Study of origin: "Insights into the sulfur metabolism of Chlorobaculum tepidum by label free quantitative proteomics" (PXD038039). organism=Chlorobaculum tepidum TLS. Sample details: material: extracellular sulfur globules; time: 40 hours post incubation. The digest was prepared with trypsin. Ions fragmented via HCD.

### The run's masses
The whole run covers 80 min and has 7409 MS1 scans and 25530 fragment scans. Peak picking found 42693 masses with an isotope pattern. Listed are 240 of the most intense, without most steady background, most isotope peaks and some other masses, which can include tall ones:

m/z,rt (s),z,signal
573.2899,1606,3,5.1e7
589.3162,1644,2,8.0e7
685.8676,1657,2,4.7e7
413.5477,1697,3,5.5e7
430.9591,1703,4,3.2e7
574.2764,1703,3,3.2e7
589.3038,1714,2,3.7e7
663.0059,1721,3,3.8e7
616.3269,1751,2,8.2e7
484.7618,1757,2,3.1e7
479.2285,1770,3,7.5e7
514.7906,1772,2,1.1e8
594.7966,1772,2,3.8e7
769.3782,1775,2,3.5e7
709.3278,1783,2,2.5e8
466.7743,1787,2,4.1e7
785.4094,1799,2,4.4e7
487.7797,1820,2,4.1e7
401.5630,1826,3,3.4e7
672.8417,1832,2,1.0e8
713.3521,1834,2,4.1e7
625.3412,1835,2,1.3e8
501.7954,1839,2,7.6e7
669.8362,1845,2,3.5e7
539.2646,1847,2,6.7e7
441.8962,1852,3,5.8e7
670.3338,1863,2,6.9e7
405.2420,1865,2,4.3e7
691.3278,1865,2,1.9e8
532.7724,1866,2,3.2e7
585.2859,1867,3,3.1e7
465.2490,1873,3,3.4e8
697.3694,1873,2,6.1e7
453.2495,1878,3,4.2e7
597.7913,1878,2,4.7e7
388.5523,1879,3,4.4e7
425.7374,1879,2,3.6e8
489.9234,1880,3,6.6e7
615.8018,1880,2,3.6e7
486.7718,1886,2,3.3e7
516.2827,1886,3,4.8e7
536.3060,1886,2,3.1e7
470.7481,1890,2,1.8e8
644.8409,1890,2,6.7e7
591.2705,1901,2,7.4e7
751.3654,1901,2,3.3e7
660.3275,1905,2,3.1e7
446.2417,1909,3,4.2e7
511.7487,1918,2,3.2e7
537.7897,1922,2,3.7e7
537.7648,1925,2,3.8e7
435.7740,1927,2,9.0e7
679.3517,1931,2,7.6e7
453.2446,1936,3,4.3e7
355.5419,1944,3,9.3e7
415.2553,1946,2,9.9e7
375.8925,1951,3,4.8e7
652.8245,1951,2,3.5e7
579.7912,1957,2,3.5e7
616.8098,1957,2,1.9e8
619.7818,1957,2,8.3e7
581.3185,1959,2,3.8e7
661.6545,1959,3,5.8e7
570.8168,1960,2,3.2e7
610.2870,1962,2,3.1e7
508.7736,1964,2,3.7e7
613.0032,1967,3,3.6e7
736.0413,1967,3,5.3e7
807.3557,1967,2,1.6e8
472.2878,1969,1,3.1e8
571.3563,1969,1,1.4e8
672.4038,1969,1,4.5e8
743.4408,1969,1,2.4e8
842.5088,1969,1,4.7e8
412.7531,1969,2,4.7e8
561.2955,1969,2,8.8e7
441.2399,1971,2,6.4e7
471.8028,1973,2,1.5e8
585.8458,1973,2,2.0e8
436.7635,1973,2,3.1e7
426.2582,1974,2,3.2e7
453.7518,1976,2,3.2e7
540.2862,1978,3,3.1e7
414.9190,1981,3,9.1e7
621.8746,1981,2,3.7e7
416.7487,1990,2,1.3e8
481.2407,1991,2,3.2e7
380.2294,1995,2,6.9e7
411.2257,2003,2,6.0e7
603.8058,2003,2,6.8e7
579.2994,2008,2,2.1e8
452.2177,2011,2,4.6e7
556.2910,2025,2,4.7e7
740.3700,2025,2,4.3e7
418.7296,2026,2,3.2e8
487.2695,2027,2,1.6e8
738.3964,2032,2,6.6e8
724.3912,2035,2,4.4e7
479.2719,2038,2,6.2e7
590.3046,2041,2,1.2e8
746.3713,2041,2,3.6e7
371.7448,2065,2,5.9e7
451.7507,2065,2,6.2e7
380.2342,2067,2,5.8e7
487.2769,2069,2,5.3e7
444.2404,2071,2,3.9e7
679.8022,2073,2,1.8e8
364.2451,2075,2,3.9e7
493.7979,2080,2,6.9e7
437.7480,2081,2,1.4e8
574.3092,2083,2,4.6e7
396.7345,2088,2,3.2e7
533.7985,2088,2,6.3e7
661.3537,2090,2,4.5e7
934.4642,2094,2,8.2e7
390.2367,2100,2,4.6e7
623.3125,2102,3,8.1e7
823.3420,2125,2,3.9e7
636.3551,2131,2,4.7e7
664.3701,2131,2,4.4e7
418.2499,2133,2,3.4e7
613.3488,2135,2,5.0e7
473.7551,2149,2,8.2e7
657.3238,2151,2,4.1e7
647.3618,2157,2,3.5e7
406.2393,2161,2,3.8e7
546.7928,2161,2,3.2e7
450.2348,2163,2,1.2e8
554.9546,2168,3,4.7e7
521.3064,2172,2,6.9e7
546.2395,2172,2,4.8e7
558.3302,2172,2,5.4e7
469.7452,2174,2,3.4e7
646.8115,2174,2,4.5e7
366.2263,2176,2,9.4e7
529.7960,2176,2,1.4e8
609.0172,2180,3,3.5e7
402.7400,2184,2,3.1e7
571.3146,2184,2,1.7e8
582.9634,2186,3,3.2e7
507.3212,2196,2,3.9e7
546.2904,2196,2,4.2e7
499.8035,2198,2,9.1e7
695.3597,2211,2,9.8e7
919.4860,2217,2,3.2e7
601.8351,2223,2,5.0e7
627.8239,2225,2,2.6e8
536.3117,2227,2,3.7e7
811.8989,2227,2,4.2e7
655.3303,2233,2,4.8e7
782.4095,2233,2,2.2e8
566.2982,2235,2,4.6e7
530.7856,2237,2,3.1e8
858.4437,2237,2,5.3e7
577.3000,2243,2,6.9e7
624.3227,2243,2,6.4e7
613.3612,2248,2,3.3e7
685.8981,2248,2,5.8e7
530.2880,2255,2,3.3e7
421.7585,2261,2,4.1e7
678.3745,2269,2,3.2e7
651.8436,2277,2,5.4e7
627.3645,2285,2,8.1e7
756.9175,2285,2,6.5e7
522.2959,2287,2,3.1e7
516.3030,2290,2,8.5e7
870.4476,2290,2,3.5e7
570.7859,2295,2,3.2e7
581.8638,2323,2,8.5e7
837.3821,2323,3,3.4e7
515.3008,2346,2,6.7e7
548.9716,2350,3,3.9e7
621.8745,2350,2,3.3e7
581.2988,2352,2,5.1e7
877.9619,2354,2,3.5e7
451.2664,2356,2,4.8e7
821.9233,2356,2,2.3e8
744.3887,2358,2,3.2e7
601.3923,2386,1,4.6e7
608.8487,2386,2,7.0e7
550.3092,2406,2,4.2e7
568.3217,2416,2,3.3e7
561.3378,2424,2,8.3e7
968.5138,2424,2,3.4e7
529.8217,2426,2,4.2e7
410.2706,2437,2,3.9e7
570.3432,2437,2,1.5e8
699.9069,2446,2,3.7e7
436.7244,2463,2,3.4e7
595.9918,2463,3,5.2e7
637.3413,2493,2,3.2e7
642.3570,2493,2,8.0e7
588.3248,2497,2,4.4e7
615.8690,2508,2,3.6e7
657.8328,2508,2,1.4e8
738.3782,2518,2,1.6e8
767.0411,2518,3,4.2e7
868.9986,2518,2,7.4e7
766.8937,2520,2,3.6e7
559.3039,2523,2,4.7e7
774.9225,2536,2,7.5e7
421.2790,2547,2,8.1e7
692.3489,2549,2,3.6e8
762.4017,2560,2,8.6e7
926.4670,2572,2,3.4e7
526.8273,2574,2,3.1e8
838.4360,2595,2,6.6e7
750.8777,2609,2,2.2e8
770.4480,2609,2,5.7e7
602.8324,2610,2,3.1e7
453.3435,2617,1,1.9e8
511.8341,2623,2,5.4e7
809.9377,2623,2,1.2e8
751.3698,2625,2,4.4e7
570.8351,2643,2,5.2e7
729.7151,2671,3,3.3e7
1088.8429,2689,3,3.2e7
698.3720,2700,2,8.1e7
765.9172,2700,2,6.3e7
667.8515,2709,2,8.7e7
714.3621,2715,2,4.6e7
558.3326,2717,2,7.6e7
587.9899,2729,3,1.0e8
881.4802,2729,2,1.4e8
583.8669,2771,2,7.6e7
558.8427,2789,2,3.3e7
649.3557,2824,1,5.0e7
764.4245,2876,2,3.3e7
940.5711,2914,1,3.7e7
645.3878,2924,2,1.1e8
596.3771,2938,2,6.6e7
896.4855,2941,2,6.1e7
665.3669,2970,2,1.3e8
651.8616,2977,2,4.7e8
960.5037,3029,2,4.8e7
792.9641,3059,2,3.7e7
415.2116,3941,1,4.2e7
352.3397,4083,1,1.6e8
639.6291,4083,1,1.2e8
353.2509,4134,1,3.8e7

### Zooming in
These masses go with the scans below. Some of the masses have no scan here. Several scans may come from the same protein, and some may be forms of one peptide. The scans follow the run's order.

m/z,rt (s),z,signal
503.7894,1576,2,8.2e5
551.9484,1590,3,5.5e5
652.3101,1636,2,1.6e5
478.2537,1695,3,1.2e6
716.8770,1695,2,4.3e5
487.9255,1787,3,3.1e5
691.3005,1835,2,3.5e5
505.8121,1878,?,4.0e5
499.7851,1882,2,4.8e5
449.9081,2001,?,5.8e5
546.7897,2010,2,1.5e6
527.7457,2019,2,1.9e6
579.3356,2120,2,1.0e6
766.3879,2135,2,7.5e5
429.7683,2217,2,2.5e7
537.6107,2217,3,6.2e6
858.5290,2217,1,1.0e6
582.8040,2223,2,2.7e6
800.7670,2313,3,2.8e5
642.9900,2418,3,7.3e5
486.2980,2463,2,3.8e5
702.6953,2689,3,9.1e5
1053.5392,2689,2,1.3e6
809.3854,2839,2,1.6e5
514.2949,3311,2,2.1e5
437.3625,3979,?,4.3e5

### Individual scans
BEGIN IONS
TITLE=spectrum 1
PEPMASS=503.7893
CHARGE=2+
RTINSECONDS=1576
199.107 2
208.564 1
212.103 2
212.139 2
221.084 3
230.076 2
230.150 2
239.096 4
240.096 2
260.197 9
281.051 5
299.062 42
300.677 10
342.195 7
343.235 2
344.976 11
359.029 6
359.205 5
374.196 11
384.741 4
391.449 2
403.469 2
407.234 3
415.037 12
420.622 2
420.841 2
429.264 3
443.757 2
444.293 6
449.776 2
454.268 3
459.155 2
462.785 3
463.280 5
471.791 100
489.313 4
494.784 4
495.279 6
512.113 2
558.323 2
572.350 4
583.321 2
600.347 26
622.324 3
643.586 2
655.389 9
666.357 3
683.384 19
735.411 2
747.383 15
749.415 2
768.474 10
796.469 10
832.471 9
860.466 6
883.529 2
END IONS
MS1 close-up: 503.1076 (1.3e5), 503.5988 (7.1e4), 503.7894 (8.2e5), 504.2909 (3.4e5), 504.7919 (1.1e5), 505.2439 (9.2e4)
Identified fragments: 260.197: y2; 300.677: b5^2; 343.235: y3-CH4SO; 359.205: b3; 374.196: b6^2; 407.234: y3; 471.791: precursor-CH4SO^2; 494.784: precursor-H2O^2; 495.279: precursor-NH3^2; 572.350: a5; 583.321: b5-NH3; 600.347: b5; 683.384: b6-CH4SO; 747.383: b6; 796.469: b7-CH4SO; 832.471: a7; 860.466: b7
Possible peptides:
1. RTTIQM(+15.99)IK	firm, 99%
Source protein: Magnesium protoporphyrin IX methyltransferase (bchM, Q8KB38)

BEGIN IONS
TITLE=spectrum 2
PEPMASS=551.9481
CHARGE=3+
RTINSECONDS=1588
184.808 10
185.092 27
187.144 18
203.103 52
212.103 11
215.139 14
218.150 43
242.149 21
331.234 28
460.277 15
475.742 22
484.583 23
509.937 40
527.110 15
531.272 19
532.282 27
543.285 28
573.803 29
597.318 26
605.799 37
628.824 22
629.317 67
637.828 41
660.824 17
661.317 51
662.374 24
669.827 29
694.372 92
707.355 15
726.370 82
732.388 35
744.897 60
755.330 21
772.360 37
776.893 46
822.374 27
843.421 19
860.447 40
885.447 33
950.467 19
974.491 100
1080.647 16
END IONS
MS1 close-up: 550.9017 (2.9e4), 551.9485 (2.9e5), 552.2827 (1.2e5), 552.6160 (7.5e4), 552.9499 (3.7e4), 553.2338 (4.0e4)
Identified fragments: 185.092: b2-H2O; 203.103: b2; 475.742: y7^2; 484.583: y11^3; 532.282: y8^2; 573.803: y9-CH4SO^2; 605.799: y9^2; 637.828: y10-CH4SO^2; 660.824: y10-H2O^2; 661.317: y10-NH3^2; 669.827: y10^2; 694.372: y11-CH4SO^2; 707.355: y5; 726.370: y11^2; 744.897: y12-CH4SO^2; 776.893: y12^2; 822.374: y6; 950.467: y7
Possible peptides:
1. TTIQM(+15.99)IKDKEM(+15.99)QR	firm, 99%
Source protein: Magnesium protoporphyrin IX methyltransferase (bchM, Q8KB38)

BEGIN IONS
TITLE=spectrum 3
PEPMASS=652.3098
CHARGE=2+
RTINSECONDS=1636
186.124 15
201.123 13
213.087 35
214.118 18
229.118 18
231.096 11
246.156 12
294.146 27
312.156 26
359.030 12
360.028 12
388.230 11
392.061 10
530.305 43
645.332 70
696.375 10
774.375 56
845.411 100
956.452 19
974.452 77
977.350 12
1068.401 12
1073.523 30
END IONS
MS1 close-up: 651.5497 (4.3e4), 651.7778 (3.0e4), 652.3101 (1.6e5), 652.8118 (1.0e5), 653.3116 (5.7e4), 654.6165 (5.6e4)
Identified fragments: 201.123: int(TV); 213.087: b2-H2O; 214.118: int(AAA); 229.118: int(VE); 231.096: b2; 246.156: y2; 312.156: b3-H2O; 388.230: y4; 530.305: y6; 645.332: y7; 774.375: y8; 845.411: y9; 956.452: y10-H2O; 974.452: y10; 1073.523: y11
Possible peptides:
1. ETVEAEDAAAAAR	firm, 99%
Source protein: Para-aminobenzoate synthetase, putative (CT1712, Q8KBS1)

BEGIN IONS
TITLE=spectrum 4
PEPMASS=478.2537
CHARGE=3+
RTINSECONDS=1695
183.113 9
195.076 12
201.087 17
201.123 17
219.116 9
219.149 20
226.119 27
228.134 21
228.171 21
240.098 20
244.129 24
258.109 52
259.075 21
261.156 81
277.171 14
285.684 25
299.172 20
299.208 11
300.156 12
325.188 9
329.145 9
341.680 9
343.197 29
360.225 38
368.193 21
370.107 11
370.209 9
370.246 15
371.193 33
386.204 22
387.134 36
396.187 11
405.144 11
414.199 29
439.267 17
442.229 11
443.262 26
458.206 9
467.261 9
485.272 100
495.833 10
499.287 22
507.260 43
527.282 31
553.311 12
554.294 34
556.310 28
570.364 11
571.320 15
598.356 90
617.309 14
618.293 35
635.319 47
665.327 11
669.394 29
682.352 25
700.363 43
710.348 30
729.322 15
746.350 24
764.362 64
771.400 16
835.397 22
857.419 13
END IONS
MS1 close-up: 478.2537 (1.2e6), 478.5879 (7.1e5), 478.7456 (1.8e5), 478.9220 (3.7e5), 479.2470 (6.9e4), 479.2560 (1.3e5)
Identified fragments: 201.087: int(AE); 228.171: b2; 240.098: int(EQ-H2O); 244.129: y2-NH3; 258.109: int(EQ); 261.156: y2; 299.208: b3; 300.156: int(ADI); 329.145: int(AEQ); 343.197: y3-NH3; 360.225: y3; 370.246: b4; 371.193: int(AADI); 386.204: int(KAAD); 387.134: int(EQM(+15.99)-H2O); 405.144: int(EQM(+15.99)); 442.229: int(IAEQ); 443.262: y4-CH4SO; 467.261: b5-H2O; 485.272: b5; 507.260: y4; 570.364: a6; 571.320: y5-CH4SO; 598.356: b6; 618.293: y5-NH3; 635.319: y5; 669.394: b7; 700.363: y6-CH4SO; 746.350: y6-H2O; 764.362: y6; 771.400: y7-CH4SO; 835.397: y7
Possible peptides:
1. VKAADIAEQM(+15.99)VNK	firm, 99%
Source protein: Magnesium protoporphyrin IX methyltransferase (bchM, Q8KB38)

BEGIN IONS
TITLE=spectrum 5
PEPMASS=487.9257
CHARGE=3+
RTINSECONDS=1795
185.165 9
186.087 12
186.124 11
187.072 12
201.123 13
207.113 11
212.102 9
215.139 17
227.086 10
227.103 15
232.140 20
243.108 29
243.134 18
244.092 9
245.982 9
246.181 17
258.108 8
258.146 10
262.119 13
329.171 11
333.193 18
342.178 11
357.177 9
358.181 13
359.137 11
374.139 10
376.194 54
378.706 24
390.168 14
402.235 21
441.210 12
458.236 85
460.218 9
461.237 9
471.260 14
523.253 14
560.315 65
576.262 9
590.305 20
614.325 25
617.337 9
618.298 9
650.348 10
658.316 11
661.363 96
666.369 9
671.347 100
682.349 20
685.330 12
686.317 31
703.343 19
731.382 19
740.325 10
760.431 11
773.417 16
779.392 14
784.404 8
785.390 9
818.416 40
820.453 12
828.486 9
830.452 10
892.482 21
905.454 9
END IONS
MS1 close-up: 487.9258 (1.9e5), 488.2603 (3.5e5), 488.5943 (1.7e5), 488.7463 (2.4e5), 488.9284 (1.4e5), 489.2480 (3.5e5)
Identified fragments: 258.146: a3; 357.177: b4; 650.348: y5; 731.382: precursor^2; 779.392: y6; 828.486: y7-CH4SO; 892.482: y7
Possible peptides:
1. VGEANVIEVM(+15.99)KEK	good, 90%
Source protein: Phosphoglucomutase/phosphomannomutase family protein (CT0260, Q8KFR2)

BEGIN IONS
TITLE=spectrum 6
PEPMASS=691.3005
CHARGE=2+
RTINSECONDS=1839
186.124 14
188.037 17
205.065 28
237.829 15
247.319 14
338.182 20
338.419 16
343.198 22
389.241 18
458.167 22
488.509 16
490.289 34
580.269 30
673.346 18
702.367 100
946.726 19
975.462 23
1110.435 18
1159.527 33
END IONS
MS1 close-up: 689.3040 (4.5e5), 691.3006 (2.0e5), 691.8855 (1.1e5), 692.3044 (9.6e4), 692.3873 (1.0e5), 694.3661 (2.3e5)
Identified fragments: no ion series assigned
Possible peptides: not identified

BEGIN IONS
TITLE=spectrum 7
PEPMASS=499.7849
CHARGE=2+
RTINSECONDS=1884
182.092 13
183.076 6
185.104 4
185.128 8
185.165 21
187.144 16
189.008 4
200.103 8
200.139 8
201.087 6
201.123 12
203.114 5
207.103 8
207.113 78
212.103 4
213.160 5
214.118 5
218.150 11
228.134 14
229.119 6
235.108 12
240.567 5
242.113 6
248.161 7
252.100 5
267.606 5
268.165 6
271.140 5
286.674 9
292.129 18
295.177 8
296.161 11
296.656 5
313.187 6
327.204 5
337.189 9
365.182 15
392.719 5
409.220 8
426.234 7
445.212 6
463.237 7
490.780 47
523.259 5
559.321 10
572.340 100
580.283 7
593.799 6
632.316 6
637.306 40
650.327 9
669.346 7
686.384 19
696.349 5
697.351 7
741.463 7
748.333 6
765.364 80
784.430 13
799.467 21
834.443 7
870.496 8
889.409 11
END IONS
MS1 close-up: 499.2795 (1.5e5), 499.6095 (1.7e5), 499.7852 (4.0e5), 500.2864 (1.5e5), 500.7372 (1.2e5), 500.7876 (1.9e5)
Identified fragments: 182.092: b2-H2O; 183.076: b2-NH3; 200.103: b2; 200.139: y2-H2O; 201.123: y2-NH3; 218.150: y2; 242.113: int(PGS); 286.674: y6^2; 295.177: b3-H2O; 296.161: b3-NH3; 313.187: b3; 409.220: b4-H2O; 426.234: int(PGSLA); 490.780: precursor-H2O^2; 572.340: y6; 650.327: b7-H2O; 686.384: y7; 799.467: y8; 834.443: b9-H2O; 870.496: y9
Possible peptides:
1. QALNPGSLAK	firm, 99%
Source protein: Phosphoglucomutase/phosphomannomutase family protein (CT0260, Q8KFR2)

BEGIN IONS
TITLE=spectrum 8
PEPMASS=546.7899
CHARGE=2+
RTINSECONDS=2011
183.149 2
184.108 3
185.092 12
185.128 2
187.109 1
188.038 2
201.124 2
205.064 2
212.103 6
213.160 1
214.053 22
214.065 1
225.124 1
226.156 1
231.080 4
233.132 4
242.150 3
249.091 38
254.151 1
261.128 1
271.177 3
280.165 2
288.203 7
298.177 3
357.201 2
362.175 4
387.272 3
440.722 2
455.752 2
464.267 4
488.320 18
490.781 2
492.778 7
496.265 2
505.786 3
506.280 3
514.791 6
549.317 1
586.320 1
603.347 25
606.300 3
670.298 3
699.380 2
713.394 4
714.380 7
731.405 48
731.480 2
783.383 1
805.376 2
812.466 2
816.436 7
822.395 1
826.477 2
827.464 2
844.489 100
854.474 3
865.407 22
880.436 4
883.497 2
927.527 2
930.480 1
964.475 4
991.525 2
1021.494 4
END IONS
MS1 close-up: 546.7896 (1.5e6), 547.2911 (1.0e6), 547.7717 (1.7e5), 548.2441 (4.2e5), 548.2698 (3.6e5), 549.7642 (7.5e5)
Identified fragments: 185.092: b2-CH4SO; 201.124: int(TV); 213.160: int(VL); 231.080: b2-H2O; 233.132: int(M(+15.99)L-CO); 242.150: int(LQ); 249.091: b2; 261.128: int(M(+15.99)L); 271.177: y2-NH3; 288.203: y2; 298.177: b3-CH4SO; 357.201: y6-H2O^2; 362.175: b3; 387.272: y3; 464.267: y8-CH4SO^2; 488.320: y4; 496.265: y8^2; 514.791: precursor-CH4SO^2; 586.320: y5-NH3; 603.347: y5; 713.394: y6-H2O; 714.380: y6-NH3; 731.405: y6; 805.376: b7; 826.477: y7-H2O; 827.464: y7-NH3; 844.489: y7; 927.527: y8-CH4SO; 991.525: y8
Possible peptides:
1. TM(+15.99)LQDTVLR	firm, 99%
Source protein: mannose-1-phosphate guanylyltransferase (CT0309, Q8KFL7)

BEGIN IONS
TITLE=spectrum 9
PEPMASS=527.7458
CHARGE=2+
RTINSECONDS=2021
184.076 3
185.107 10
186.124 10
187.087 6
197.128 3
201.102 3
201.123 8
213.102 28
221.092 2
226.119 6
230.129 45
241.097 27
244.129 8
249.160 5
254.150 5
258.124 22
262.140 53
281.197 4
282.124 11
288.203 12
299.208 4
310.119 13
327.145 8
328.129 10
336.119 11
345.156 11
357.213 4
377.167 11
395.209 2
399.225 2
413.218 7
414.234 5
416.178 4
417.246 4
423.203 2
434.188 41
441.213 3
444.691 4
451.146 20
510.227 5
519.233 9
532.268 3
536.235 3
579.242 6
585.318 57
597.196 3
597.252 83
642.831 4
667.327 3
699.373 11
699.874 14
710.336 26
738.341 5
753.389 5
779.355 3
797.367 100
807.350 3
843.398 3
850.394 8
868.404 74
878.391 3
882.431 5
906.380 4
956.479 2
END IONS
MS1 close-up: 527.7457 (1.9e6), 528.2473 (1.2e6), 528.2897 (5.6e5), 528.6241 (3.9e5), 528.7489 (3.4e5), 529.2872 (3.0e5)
Identified fragments: 201.123: int(SI); 221.092: int(YG); 230.129: a2; 244.129: y2-H2O; 258.124: b2; 262.140: y2; 327.145: b3-H2O; 336.119: int(YGD); 345.156: b3; 377.167: y3; 416.178: y4-H2O; 434.188: y4; 451.146: int(YGDD); 519.233: precursor-NH3^2; 579.242: y5-H2O; 597.252: y5; 710.336: y6; 779.355: y7-H2O; 797.367: y7; 850.394: y8-H2O; 868.404: y8
Possible peptides:
1. WASIYGDDK	firm, 99%
Source protein: Magnesium protoporphyrin IX methyltransferase (bchM, Q8KB38)

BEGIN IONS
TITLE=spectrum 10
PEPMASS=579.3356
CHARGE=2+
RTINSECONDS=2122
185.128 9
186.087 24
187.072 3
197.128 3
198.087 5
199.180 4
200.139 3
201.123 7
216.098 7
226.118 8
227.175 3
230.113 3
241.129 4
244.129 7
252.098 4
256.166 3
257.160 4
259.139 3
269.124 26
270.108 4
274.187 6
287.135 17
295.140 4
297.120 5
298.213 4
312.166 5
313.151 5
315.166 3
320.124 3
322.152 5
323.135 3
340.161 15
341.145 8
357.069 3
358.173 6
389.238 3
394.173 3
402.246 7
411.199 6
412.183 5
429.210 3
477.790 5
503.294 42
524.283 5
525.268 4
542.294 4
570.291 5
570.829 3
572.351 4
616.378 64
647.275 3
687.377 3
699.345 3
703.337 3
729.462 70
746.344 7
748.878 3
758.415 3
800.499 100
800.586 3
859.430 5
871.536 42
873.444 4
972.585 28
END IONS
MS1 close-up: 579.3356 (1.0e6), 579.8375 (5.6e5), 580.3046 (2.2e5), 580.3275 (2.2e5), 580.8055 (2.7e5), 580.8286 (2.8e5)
Identified fragments: 185.128: int(AL); 186.087: b2; 198.087: int(NT-H2O); 199.180: int(LI-CO); 216.098: int(NT); 226.118: int(TAA-H2O); 227.175: int(LI); 230.113: int(TQ); 244.129: int(TAA); 256.166: int(AAL); 257.160: y2-NH3; 259.139: a3; 269.124: b3-H2O; 270.108: b3-NH3; 274.187: y2; 287.135: b3; 298.213: int(ALI); 340.161: b4-H2O; 341.145: b4-NH3; 358.173: b4; 402.246: y3; 411.199: b5-H2O; 412.183: b5-NH3; 429.210: b5; 477.790: y9-H2O^2; 503.294: y4; 524.283: b6-H2O; 525.268: b6-NH3; 542.294: b6; 570.829: precursor-NH3^2; 616.378: y5; 729.462: y6; 800.499: y7; 871.536: y8; 972.585: y9
Possible peptides:
1. ANTAALITQVR	firm, 99%
Source protein: Antitoxin (CT1266, Q8KCZ1)

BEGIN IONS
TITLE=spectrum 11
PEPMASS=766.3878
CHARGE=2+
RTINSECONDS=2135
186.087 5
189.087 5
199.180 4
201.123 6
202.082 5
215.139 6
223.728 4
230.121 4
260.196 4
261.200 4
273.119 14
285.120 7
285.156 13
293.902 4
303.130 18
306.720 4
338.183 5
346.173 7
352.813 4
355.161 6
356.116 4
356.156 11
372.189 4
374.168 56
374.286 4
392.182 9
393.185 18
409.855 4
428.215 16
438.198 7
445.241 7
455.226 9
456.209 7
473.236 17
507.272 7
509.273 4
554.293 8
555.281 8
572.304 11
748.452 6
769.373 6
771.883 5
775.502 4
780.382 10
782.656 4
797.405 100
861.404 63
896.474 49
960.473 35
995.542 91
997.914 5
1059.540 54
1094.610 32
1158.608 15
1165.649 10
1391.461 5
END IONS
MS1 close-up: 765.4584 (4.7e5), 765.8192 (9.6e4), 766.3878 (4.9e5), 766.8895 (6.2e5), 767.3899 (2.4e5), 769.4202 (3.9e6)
Identified fragments: 189.087: b2; 273.119: int(SNA); 285.120: b3-H2O; 285.156: int(NAV); 303.130: b3; 346.173: a4; 356.156: b4-H2O; 372.189: int(SNAV); 374.168: b4; 445.241: a5; 455.226: b5-H2O; 456.209: b5-NH3; 473.236: b5; 554.293: b6-H2O; 555.281: b6-NH3; 572.304: b6; 797.405: y7-CH4SO; 861.404: y7; 896.474: y8-CH4SO; 960.473: y8; 995.542: y9-CH4SO; 1059.540: y9; 1094.610: y10-CH4SO; 1158.608: y10; 1165.649: y11-CH4SO
Possible peptides:
1. TSNAVVVPM(+15.99)QAGWR	good, 90%
Source protein: mannose-1-phosphate guanylyltransferase (CT0309, Q8KFL7)

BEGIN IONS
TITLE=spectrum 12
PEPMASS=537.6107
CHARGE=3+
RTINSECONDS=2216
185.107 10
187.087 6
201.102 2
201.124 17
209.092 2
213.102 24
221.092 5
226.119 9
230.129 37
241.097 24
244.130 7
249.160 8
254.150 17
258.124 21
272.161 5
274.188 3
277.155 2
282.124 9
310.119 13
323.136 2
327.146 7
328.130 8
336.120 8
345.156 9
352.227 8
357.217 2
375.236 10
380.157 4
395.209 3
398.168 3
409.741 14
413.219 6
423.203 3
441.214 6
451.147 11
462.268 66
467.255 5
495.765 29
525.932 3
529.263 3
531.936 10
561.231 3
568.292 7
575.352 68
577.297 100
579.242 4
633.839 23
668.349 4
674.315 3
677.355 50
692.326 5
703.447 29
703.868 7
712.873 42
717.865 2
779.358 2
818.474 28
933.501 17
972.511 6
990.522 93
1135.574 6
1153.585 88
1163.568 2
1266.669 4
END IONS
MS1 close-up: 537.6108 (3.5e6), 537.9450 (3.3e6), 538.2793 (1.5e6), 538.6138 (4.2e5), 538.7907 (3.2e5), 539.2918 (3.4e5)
Relative to scan 9, the neutral mass is about 556.33 Da heavier. The peaks in common include scan 9's b2 and b3. Moved by the same mass: scan 9's y2 to 818.474 (y7 here), y3 to 933.501 (y8 here), y4 to 990.522 (y9 here), y5 to 1153.585 (y10 here), y6 to 1266.669 (y11 here).
Identified fragments: 201.124: int(SI); 221.092: int(YG); 230.129: a2; 244.130: int(DK); 249.160: int(IY-CO); 254.150: int(ASI-H2O); 258.124: b2; 272.161: int(ASI); 274.188: y2; 277.155: int(IY); 327.146: b3-H2O; 336.120: int(YGD); 345.156: b3; 352.227: y6^2; 375.236: y3; 409.741: y7^2; 451.147: int(YGDD); 462.268: y4; 467.255: y8^2; 495.765: y9^2; 531.936: precursor-NH3^3; 568.292: y10-H2O^2; 575.352: y5; 577.297: y10^2; 633.839: y11^2; 668.349: y12-H2O^2; 677.355: y12^2; 703.447: y6; 703.868: y13-H2O^2; 712.873: y13^2; 818.474: y7; 933.501: y8; 972.511: y9-H2O; 990.522: y9; 1135.574: y10-H2O; 1153.585: y10; 1266.669: y11
Possible peptides:
1. WASIYGDDKLSTVR	firm, 99%
Source protein: Magnesium protoporphyrin IX methyltransferase (bchM, Q8KB38)

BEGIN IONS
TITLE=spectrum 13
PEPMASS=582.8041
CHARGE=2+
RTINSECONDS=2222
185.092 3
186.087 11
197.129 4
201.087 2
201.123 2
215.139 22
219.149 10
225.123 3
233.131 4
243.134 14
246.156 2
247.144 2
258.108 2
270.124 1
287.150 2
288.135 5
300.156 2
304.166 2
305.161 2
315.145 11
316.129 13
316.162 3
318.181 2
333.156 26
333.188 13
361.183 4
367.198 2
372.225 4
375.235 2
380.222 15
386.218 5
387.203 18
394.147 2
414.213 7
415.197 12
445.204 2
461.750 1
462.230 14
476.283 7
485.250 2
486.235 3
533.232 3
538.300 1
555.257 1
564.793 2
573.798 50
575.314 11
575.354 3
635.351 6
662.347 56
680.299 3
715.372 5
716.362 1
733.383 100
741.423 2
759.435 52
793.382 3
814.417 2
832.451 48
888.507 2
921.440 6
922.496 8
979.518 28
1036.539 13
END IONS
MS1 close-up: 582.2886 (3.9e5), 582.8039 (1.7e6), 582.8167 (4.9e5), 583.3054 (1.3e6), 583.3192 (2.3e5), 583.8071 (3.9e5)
Identified fragments: 186.087: b2; 201.123: int(SI); 215.139: int(IE-CO); 219.149: int(FV-CO); 225.123: int(IE-H2O); 243.134: int(IE); 246.156: y2; 247.144: int(FV); 304.166: int(GFV); 305.161: a3; 315.145: b3-H2O; 316.129: b3-NH3; 316.162: y3-NH3; 318.181: int(FVA); 333.156: b3; 333.188: y3; 367.198: y7^2; 414.213: b4-H2O; 415.197: b4-NH3; 445.204: y4-NH3; 462.230: y4; 485.250: b5-H2O; 486.235: b5-NH3; 573.798: precursor-H2O^2; 575.314: y5; 662.347: y6; 715.372: y7-H2O; 716.362: y7-NH3; 733.383: y7; 814.417: b8-H2O; 832.451: y8; 979.518: y9; 1036.539: y10
Possible peptides:
1. QGFVASIESAR	firm, 99%
Source protein: mannose-1-phosphate guanylyltransferase (CT0309, Q8KFL7)

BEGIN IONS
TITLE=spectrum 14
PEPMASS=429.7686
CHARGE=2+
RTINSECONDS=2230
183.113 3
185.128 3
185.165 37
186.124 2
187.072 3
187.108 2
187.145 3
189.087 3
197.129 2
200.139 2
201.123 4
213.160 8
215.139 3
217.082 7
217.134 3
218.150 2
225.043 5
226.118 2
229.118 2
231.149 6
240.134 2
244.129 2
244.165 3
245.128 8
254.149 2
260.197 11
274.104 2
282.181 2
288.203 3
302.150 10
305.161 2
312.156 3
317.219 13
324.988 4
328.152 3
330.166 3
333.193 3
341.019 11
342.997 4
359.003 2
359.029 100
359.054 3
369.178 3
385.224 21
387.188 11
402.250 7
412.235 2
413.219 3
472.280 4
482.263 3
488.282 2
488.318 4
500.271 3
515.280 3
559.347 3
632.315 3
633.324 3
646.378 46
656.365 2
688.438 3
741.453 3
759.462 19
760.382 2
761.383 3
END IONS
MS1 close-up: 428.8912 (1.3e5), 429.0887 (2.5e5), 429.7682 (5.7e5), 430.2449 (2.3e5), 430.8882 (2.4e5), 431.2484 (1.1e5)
Identified fragments: 185.165: a2; 213.160: b2; 260.197: y2; 282.181: b3-H2O; 312.156: int(LSE-H2O); 317.219: y3; 330.166: int(LSE); 387.188: int(SELG); 559.347: y5; 646.378: y6; 741.453: y7-H2O; 759.462: y7
Possible peptides:
1. VLSELGLK	firm, 98%
Source protein: Magnesium protoporphyrin IX methyltransferase (bchM, Q8KB38)

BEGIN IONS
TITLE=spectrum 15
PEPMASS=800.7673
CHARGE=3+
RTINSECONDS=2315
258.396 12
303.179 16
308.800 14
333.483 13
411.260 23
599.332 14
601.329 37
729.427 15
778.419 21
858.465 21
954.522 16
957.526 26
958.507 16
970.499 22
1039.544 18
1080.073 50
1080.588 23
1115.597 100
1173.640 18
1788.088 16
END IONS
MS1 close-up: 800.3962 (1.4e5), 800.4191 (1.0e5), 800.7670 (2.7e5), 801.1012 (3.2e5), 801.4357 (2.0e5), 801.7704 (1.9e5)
Identified fragments: 601.329: y5; 729.427: y6; 858.465: y7; 957.526: y8; 1080.073: y20^2; 1115.597: y21^2
Possible peptides:
1. AVAGSTGVTRPVAEFVEKPSLER	good, 90%
Source protein: mannose-1-phosphate guanylyltransferase (CT0309, Q8KFL7)

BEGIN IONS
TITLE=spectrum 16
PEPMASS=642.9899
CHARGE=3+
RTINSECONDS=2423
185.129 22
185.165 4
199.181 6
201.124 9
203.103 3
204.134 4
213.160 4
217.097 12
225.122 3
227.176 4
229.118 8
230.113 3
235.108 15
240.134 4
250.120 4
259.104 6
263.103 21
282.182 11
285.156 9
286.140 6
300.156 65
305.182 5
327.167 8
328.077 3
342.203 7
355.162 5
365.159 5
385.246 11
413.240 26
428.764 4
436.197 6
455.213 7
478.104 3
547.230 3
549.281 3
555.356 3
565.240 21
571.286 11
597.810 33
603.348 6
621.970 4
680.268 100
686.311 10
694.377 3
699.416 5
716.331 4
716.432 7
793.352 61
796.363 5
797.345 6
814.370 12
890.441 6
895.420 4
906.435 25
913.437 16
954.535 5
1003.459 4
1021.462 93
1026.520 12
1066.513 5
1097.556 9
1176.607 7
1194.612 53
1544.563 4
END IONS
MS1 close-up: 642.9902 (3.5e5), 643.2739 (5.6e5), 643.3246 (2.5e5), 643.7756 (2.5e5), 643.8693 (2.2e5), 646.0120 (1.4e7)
Identified fragments: 204.134: y2; 235.108: a2; 259.104: int(SNG); 263.103: b2; 282.182: int(PAI); 285.156: int(NGL); 305.182: y3; 549.281: y10^2; 571.286: y5; 597.810: y11^2; 686.311: y6; 716.331: b7-NH3; 796.363: y7-H2O; 797.345: y7-NH3; 814.370: y7; 890.441: y17^2; 895.420: y8-H2O; 913.437: y8; 1026.520: y9; 1097.556: y10; 1176.607: y11-H2O; 1194.612: y11
Possible peptides:
1. FDSNGLVPAIVQDHETGK	firm, 99%
Source protein: Phosphoribosyl-AMP cyclohydrolase (hisI, Q8KF68)

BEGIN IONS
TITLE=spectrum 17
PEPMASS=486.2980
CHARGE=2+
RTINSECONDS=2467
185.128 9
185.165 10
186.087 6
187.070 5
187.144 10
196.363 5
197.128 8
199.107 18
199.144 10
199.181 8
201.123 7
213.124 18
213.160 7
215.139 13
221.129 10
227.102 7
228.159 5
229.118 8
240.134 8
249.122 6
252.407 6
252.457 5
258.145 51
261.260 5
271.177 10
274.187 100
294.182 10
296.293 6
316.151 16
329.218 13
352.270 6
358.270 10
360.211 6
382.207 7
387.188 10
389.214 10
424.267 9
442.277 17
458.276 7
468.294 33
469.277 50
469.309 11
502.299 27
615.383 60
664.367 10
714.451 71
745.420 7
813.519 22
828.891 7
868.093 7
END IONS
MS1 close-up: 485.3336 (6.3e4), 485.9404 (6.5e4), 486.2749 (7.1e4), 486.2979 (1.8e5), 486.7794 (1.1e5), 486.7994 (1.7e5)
Identified fragments: 185.165: int(VL-CO); 199.144: int(VV); 201.123: int(LD-CO); 213.160: int(VL); 229.118: int(LD); 240.134: b3-H2O; 258.145: b3; 274.187: y2; 389.214: y3; 502.299: y4; 615.383: y5; 714.451: y6; 813.519: y7
Possible peptides:
1. SAVVLLDVR	firm, 99%
Source protein: Antitoxin (CT1266, Q8KCZ1)

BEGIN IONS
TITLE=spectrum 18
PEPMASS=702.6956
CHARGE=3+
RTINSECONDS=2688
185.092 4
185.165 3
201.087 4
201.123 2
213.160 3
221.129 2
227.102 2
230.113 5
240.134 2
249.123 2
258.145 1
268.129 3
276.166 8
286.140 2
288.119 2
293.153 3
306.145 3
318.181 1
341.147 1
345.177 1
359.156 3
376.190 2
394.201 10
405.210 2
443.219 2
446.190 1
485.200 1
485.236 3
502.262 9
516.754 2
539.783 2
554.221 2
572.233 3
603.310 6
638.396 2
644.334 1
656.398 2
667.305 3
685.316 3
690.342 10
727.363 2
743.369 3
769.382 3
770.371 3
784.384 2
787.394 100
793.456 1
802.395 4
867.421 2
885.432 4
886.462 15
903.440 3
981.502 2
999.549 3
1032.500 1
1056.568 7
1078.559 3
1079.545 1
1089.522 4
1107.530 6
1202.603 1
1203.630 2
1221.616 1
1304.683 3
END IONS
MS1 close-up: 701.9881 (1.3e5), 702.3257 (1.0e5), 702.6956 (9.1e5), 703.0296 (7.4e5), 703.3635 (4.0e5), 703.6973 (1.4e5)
Identified fragments: 185.092: int(PS); 185.165: int(LV-CO); 201.087: int(AE); 201.123: int(SL); 213.160: int(LV); 221.129: int(TF-CO); 227.102: int(PE); 230.113: b3; 240.134: int(GSL-H2O); 249.123: int(TF); 258.145: int(GSL); 268.129: int(PST-H2O); 276.166: y2; 286.140: int(PST); 288.119: int(AES); 293.153: y5-H2O^2; 306.145: int(TFG); 318.181: int(FGI); 341.147: b4-H2O; 345.177: int(SGSL); 359.156: b4; 394.201: y7^2; 405.210: y3; 446.190: b5; 485.200: b6-H2O; 485.236: y4-NH3; 502.262: y4; 572.233: b7-H2O; 603.310: y5; 644.334: y12-NH3^2; 685.316: b8-H2O; 690.342: y6; 769.382: y7-H2O; 770.371: y7-NH3; 784.384: b9-H2O; 787.394: y7; 802.395: b9; 885.432: b10-H2O; 886.462: y8; 903.440: b10; 999.549: y9; 1032.500: b11-H2O; 1056.568: y10; 1089.522: b12-H2O; 1107.530: b12; 1202.603: b13-H2O; 1203.630: y11; 1304.683: y12
Possible peptides:
1. SAAESGSLVTFGIVPSTPETR	firm, 99%
Source protein: mannose-1-phosphate guanylyltransferase (CT0309, Q8KFL7)

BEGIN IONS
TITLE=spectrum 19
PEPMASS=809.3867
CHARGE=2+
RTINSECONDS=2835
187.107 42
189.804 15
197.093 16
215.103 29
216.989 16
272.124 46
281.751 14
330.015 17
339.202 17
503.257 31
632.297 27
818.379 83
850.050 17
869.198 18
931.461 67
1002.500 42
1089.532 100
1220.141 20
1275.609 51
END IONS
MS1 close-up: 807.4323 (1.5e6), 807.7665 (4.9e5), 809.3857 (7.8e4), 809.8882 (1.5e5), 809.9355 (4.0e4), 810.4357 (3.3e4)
Identified fragments: 187.107: a2; 197.093: b2-H2O; 215.103: b2; 272.124: b3; 503.257: y4; 632.297: y5; 818.379: y6; 931.461: y7; 1002.500: y8; 1089.532: y9; 1275.609: y10
Possible peptides:
1. DVGAWSALWEAQER	firm, 99%
Source protein: mannose-1-phosphate guanylyltransferase (CT0309, Q8KFL7)

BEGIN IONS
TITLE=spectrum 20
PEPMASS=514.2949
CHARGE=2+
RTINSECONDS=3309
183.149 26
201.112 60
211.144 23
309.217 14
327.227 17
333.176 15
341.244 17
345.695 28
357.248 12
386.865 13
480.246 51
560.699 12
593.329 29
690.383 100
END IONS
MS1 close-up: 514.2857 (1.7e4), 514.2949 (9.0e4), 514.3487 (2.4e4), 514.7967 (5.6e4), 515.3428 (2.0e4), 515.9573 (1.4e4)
Identified fragments: 183.149: int(LP-CO); 211.144: int(LP); 333.176: y3; 345.695: y6^2; 480.246: y4; 593.329: y5; 690.383: y6
Possible peptides:
1. (-17.03)-QLLPLFGEK	firm, 99%
Source protein: mannose-1-phosphate guanylyltransferase (CT0309, Q8KFL7)

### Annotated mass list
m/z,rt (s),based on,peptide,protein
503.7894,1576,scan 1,RTTIQM(+15.99)IK,bchM
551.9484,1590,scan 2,TTIQM(+15.99)IKDKEM(+15.99)QR,bchM
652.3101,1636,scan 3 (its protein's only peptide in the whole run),ETVEAEDAAAAAR,"Para-aminobenzoate synthetase, putative (Q8KBS1) (rests on one peptide)"
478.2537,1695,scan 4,VKAADIAEQM(+15.99)VNK,bchM
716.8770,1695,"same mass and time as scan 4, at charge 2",VKAADIAEQM(+15.99)VNK,bchM
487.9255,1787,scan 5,VGEANVIEVM(+15.99)KEK,Phosphoglucomutase/phosphomannomutase family protein (Q8KFR2)
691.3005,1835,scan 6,not assigned,-
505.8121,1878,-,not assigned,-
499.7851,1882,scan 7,QALNPGSLAK,Phosphoglucomutase/phosphomannomutase family protein (Q8KFR2)
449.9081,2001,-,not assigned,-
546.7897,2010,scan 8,TM(+15.99)LQDTVLR,mannose-1-phosphate guanylyltransferase (Q8KFL7)
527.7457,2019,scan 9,WASIYGDDK,bchM
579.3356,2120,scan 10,ANTAALITQVR,Antitoxin (Q8KCZ1)
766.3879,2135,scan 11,TSNAVVVPM(+15.99)QAGWR,mannose-1-phosphate guanylyltransferase (Q8KFL7)
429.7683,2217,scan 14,VLSELGLK,bchM
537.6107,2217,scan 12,WASIYGDDKLSTVR,bchM
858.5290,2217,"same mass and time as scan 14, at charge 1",VLSELGLK,bchM
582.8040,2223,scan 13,QGFVASIESAR,mannose-1-phosphate guanylyltransferase (Q8KFL7)
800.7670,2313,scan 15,AVAGSTGVTRPVAEFVEKPSLER,mannose-1-phosphate guanylyltransferase (Q8KFL7)
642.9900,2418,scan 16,FDSNGLVPAIVQDHETGK,hisI
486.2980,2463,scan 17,SAVVLLDVR,Antitoxin (Q8KCZ1)
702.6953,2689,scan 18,SAAESGSLVTFGIVPSTPETR,mannose-1-phosphate guanylyltransferase (Q8KFL7)
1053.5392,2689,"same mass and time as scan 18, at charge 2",SAAESGSLVTFGIVPSTPETR,mannose-1-phosphate guanylyltransferase (Q8KFL7)
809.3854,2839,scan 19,DVGAWSALWEAQER,mannose-1-phosphate guanylyltransferase (Q8KFL7)
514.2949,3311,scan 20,(-17.03)-QLLPLFGEK,mannose-1-phosphate guanylyltransferase (Q8KFL7)
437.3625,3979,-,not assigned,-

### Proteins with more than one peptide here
- Scans 1, 2, 4, 9, 12 and 14: 6 peptides of Magnesium protoporphyrin IX methyltransferase (bchM, Q8KB38). These scans cover residues 27-40, 90-102 and 189-210 of its 232 residues.
- Scans 5 and 7: 2 peptides of Phosphoglucomutase/phosphomannomutase family protein (CT0260, Q8KFR2). These scans cover residues 39-48 and 316-328 of its 476 residues.
- Scans 8, 11, 13, 15, 18, 19 and 20: 7 peptides of mannose-1-phosphate guanylyltransferase (CT0309, Q8KFL7). These scans cover residues 27-44, 122-153, 159-181 and 257-284 of its 470 residues.
- Scans 10 and 17: 2 peptides of Antitoxin (CT1266, Q8KCZ1). These scans cover residues 33-43 and 57-65 of its 95 residues.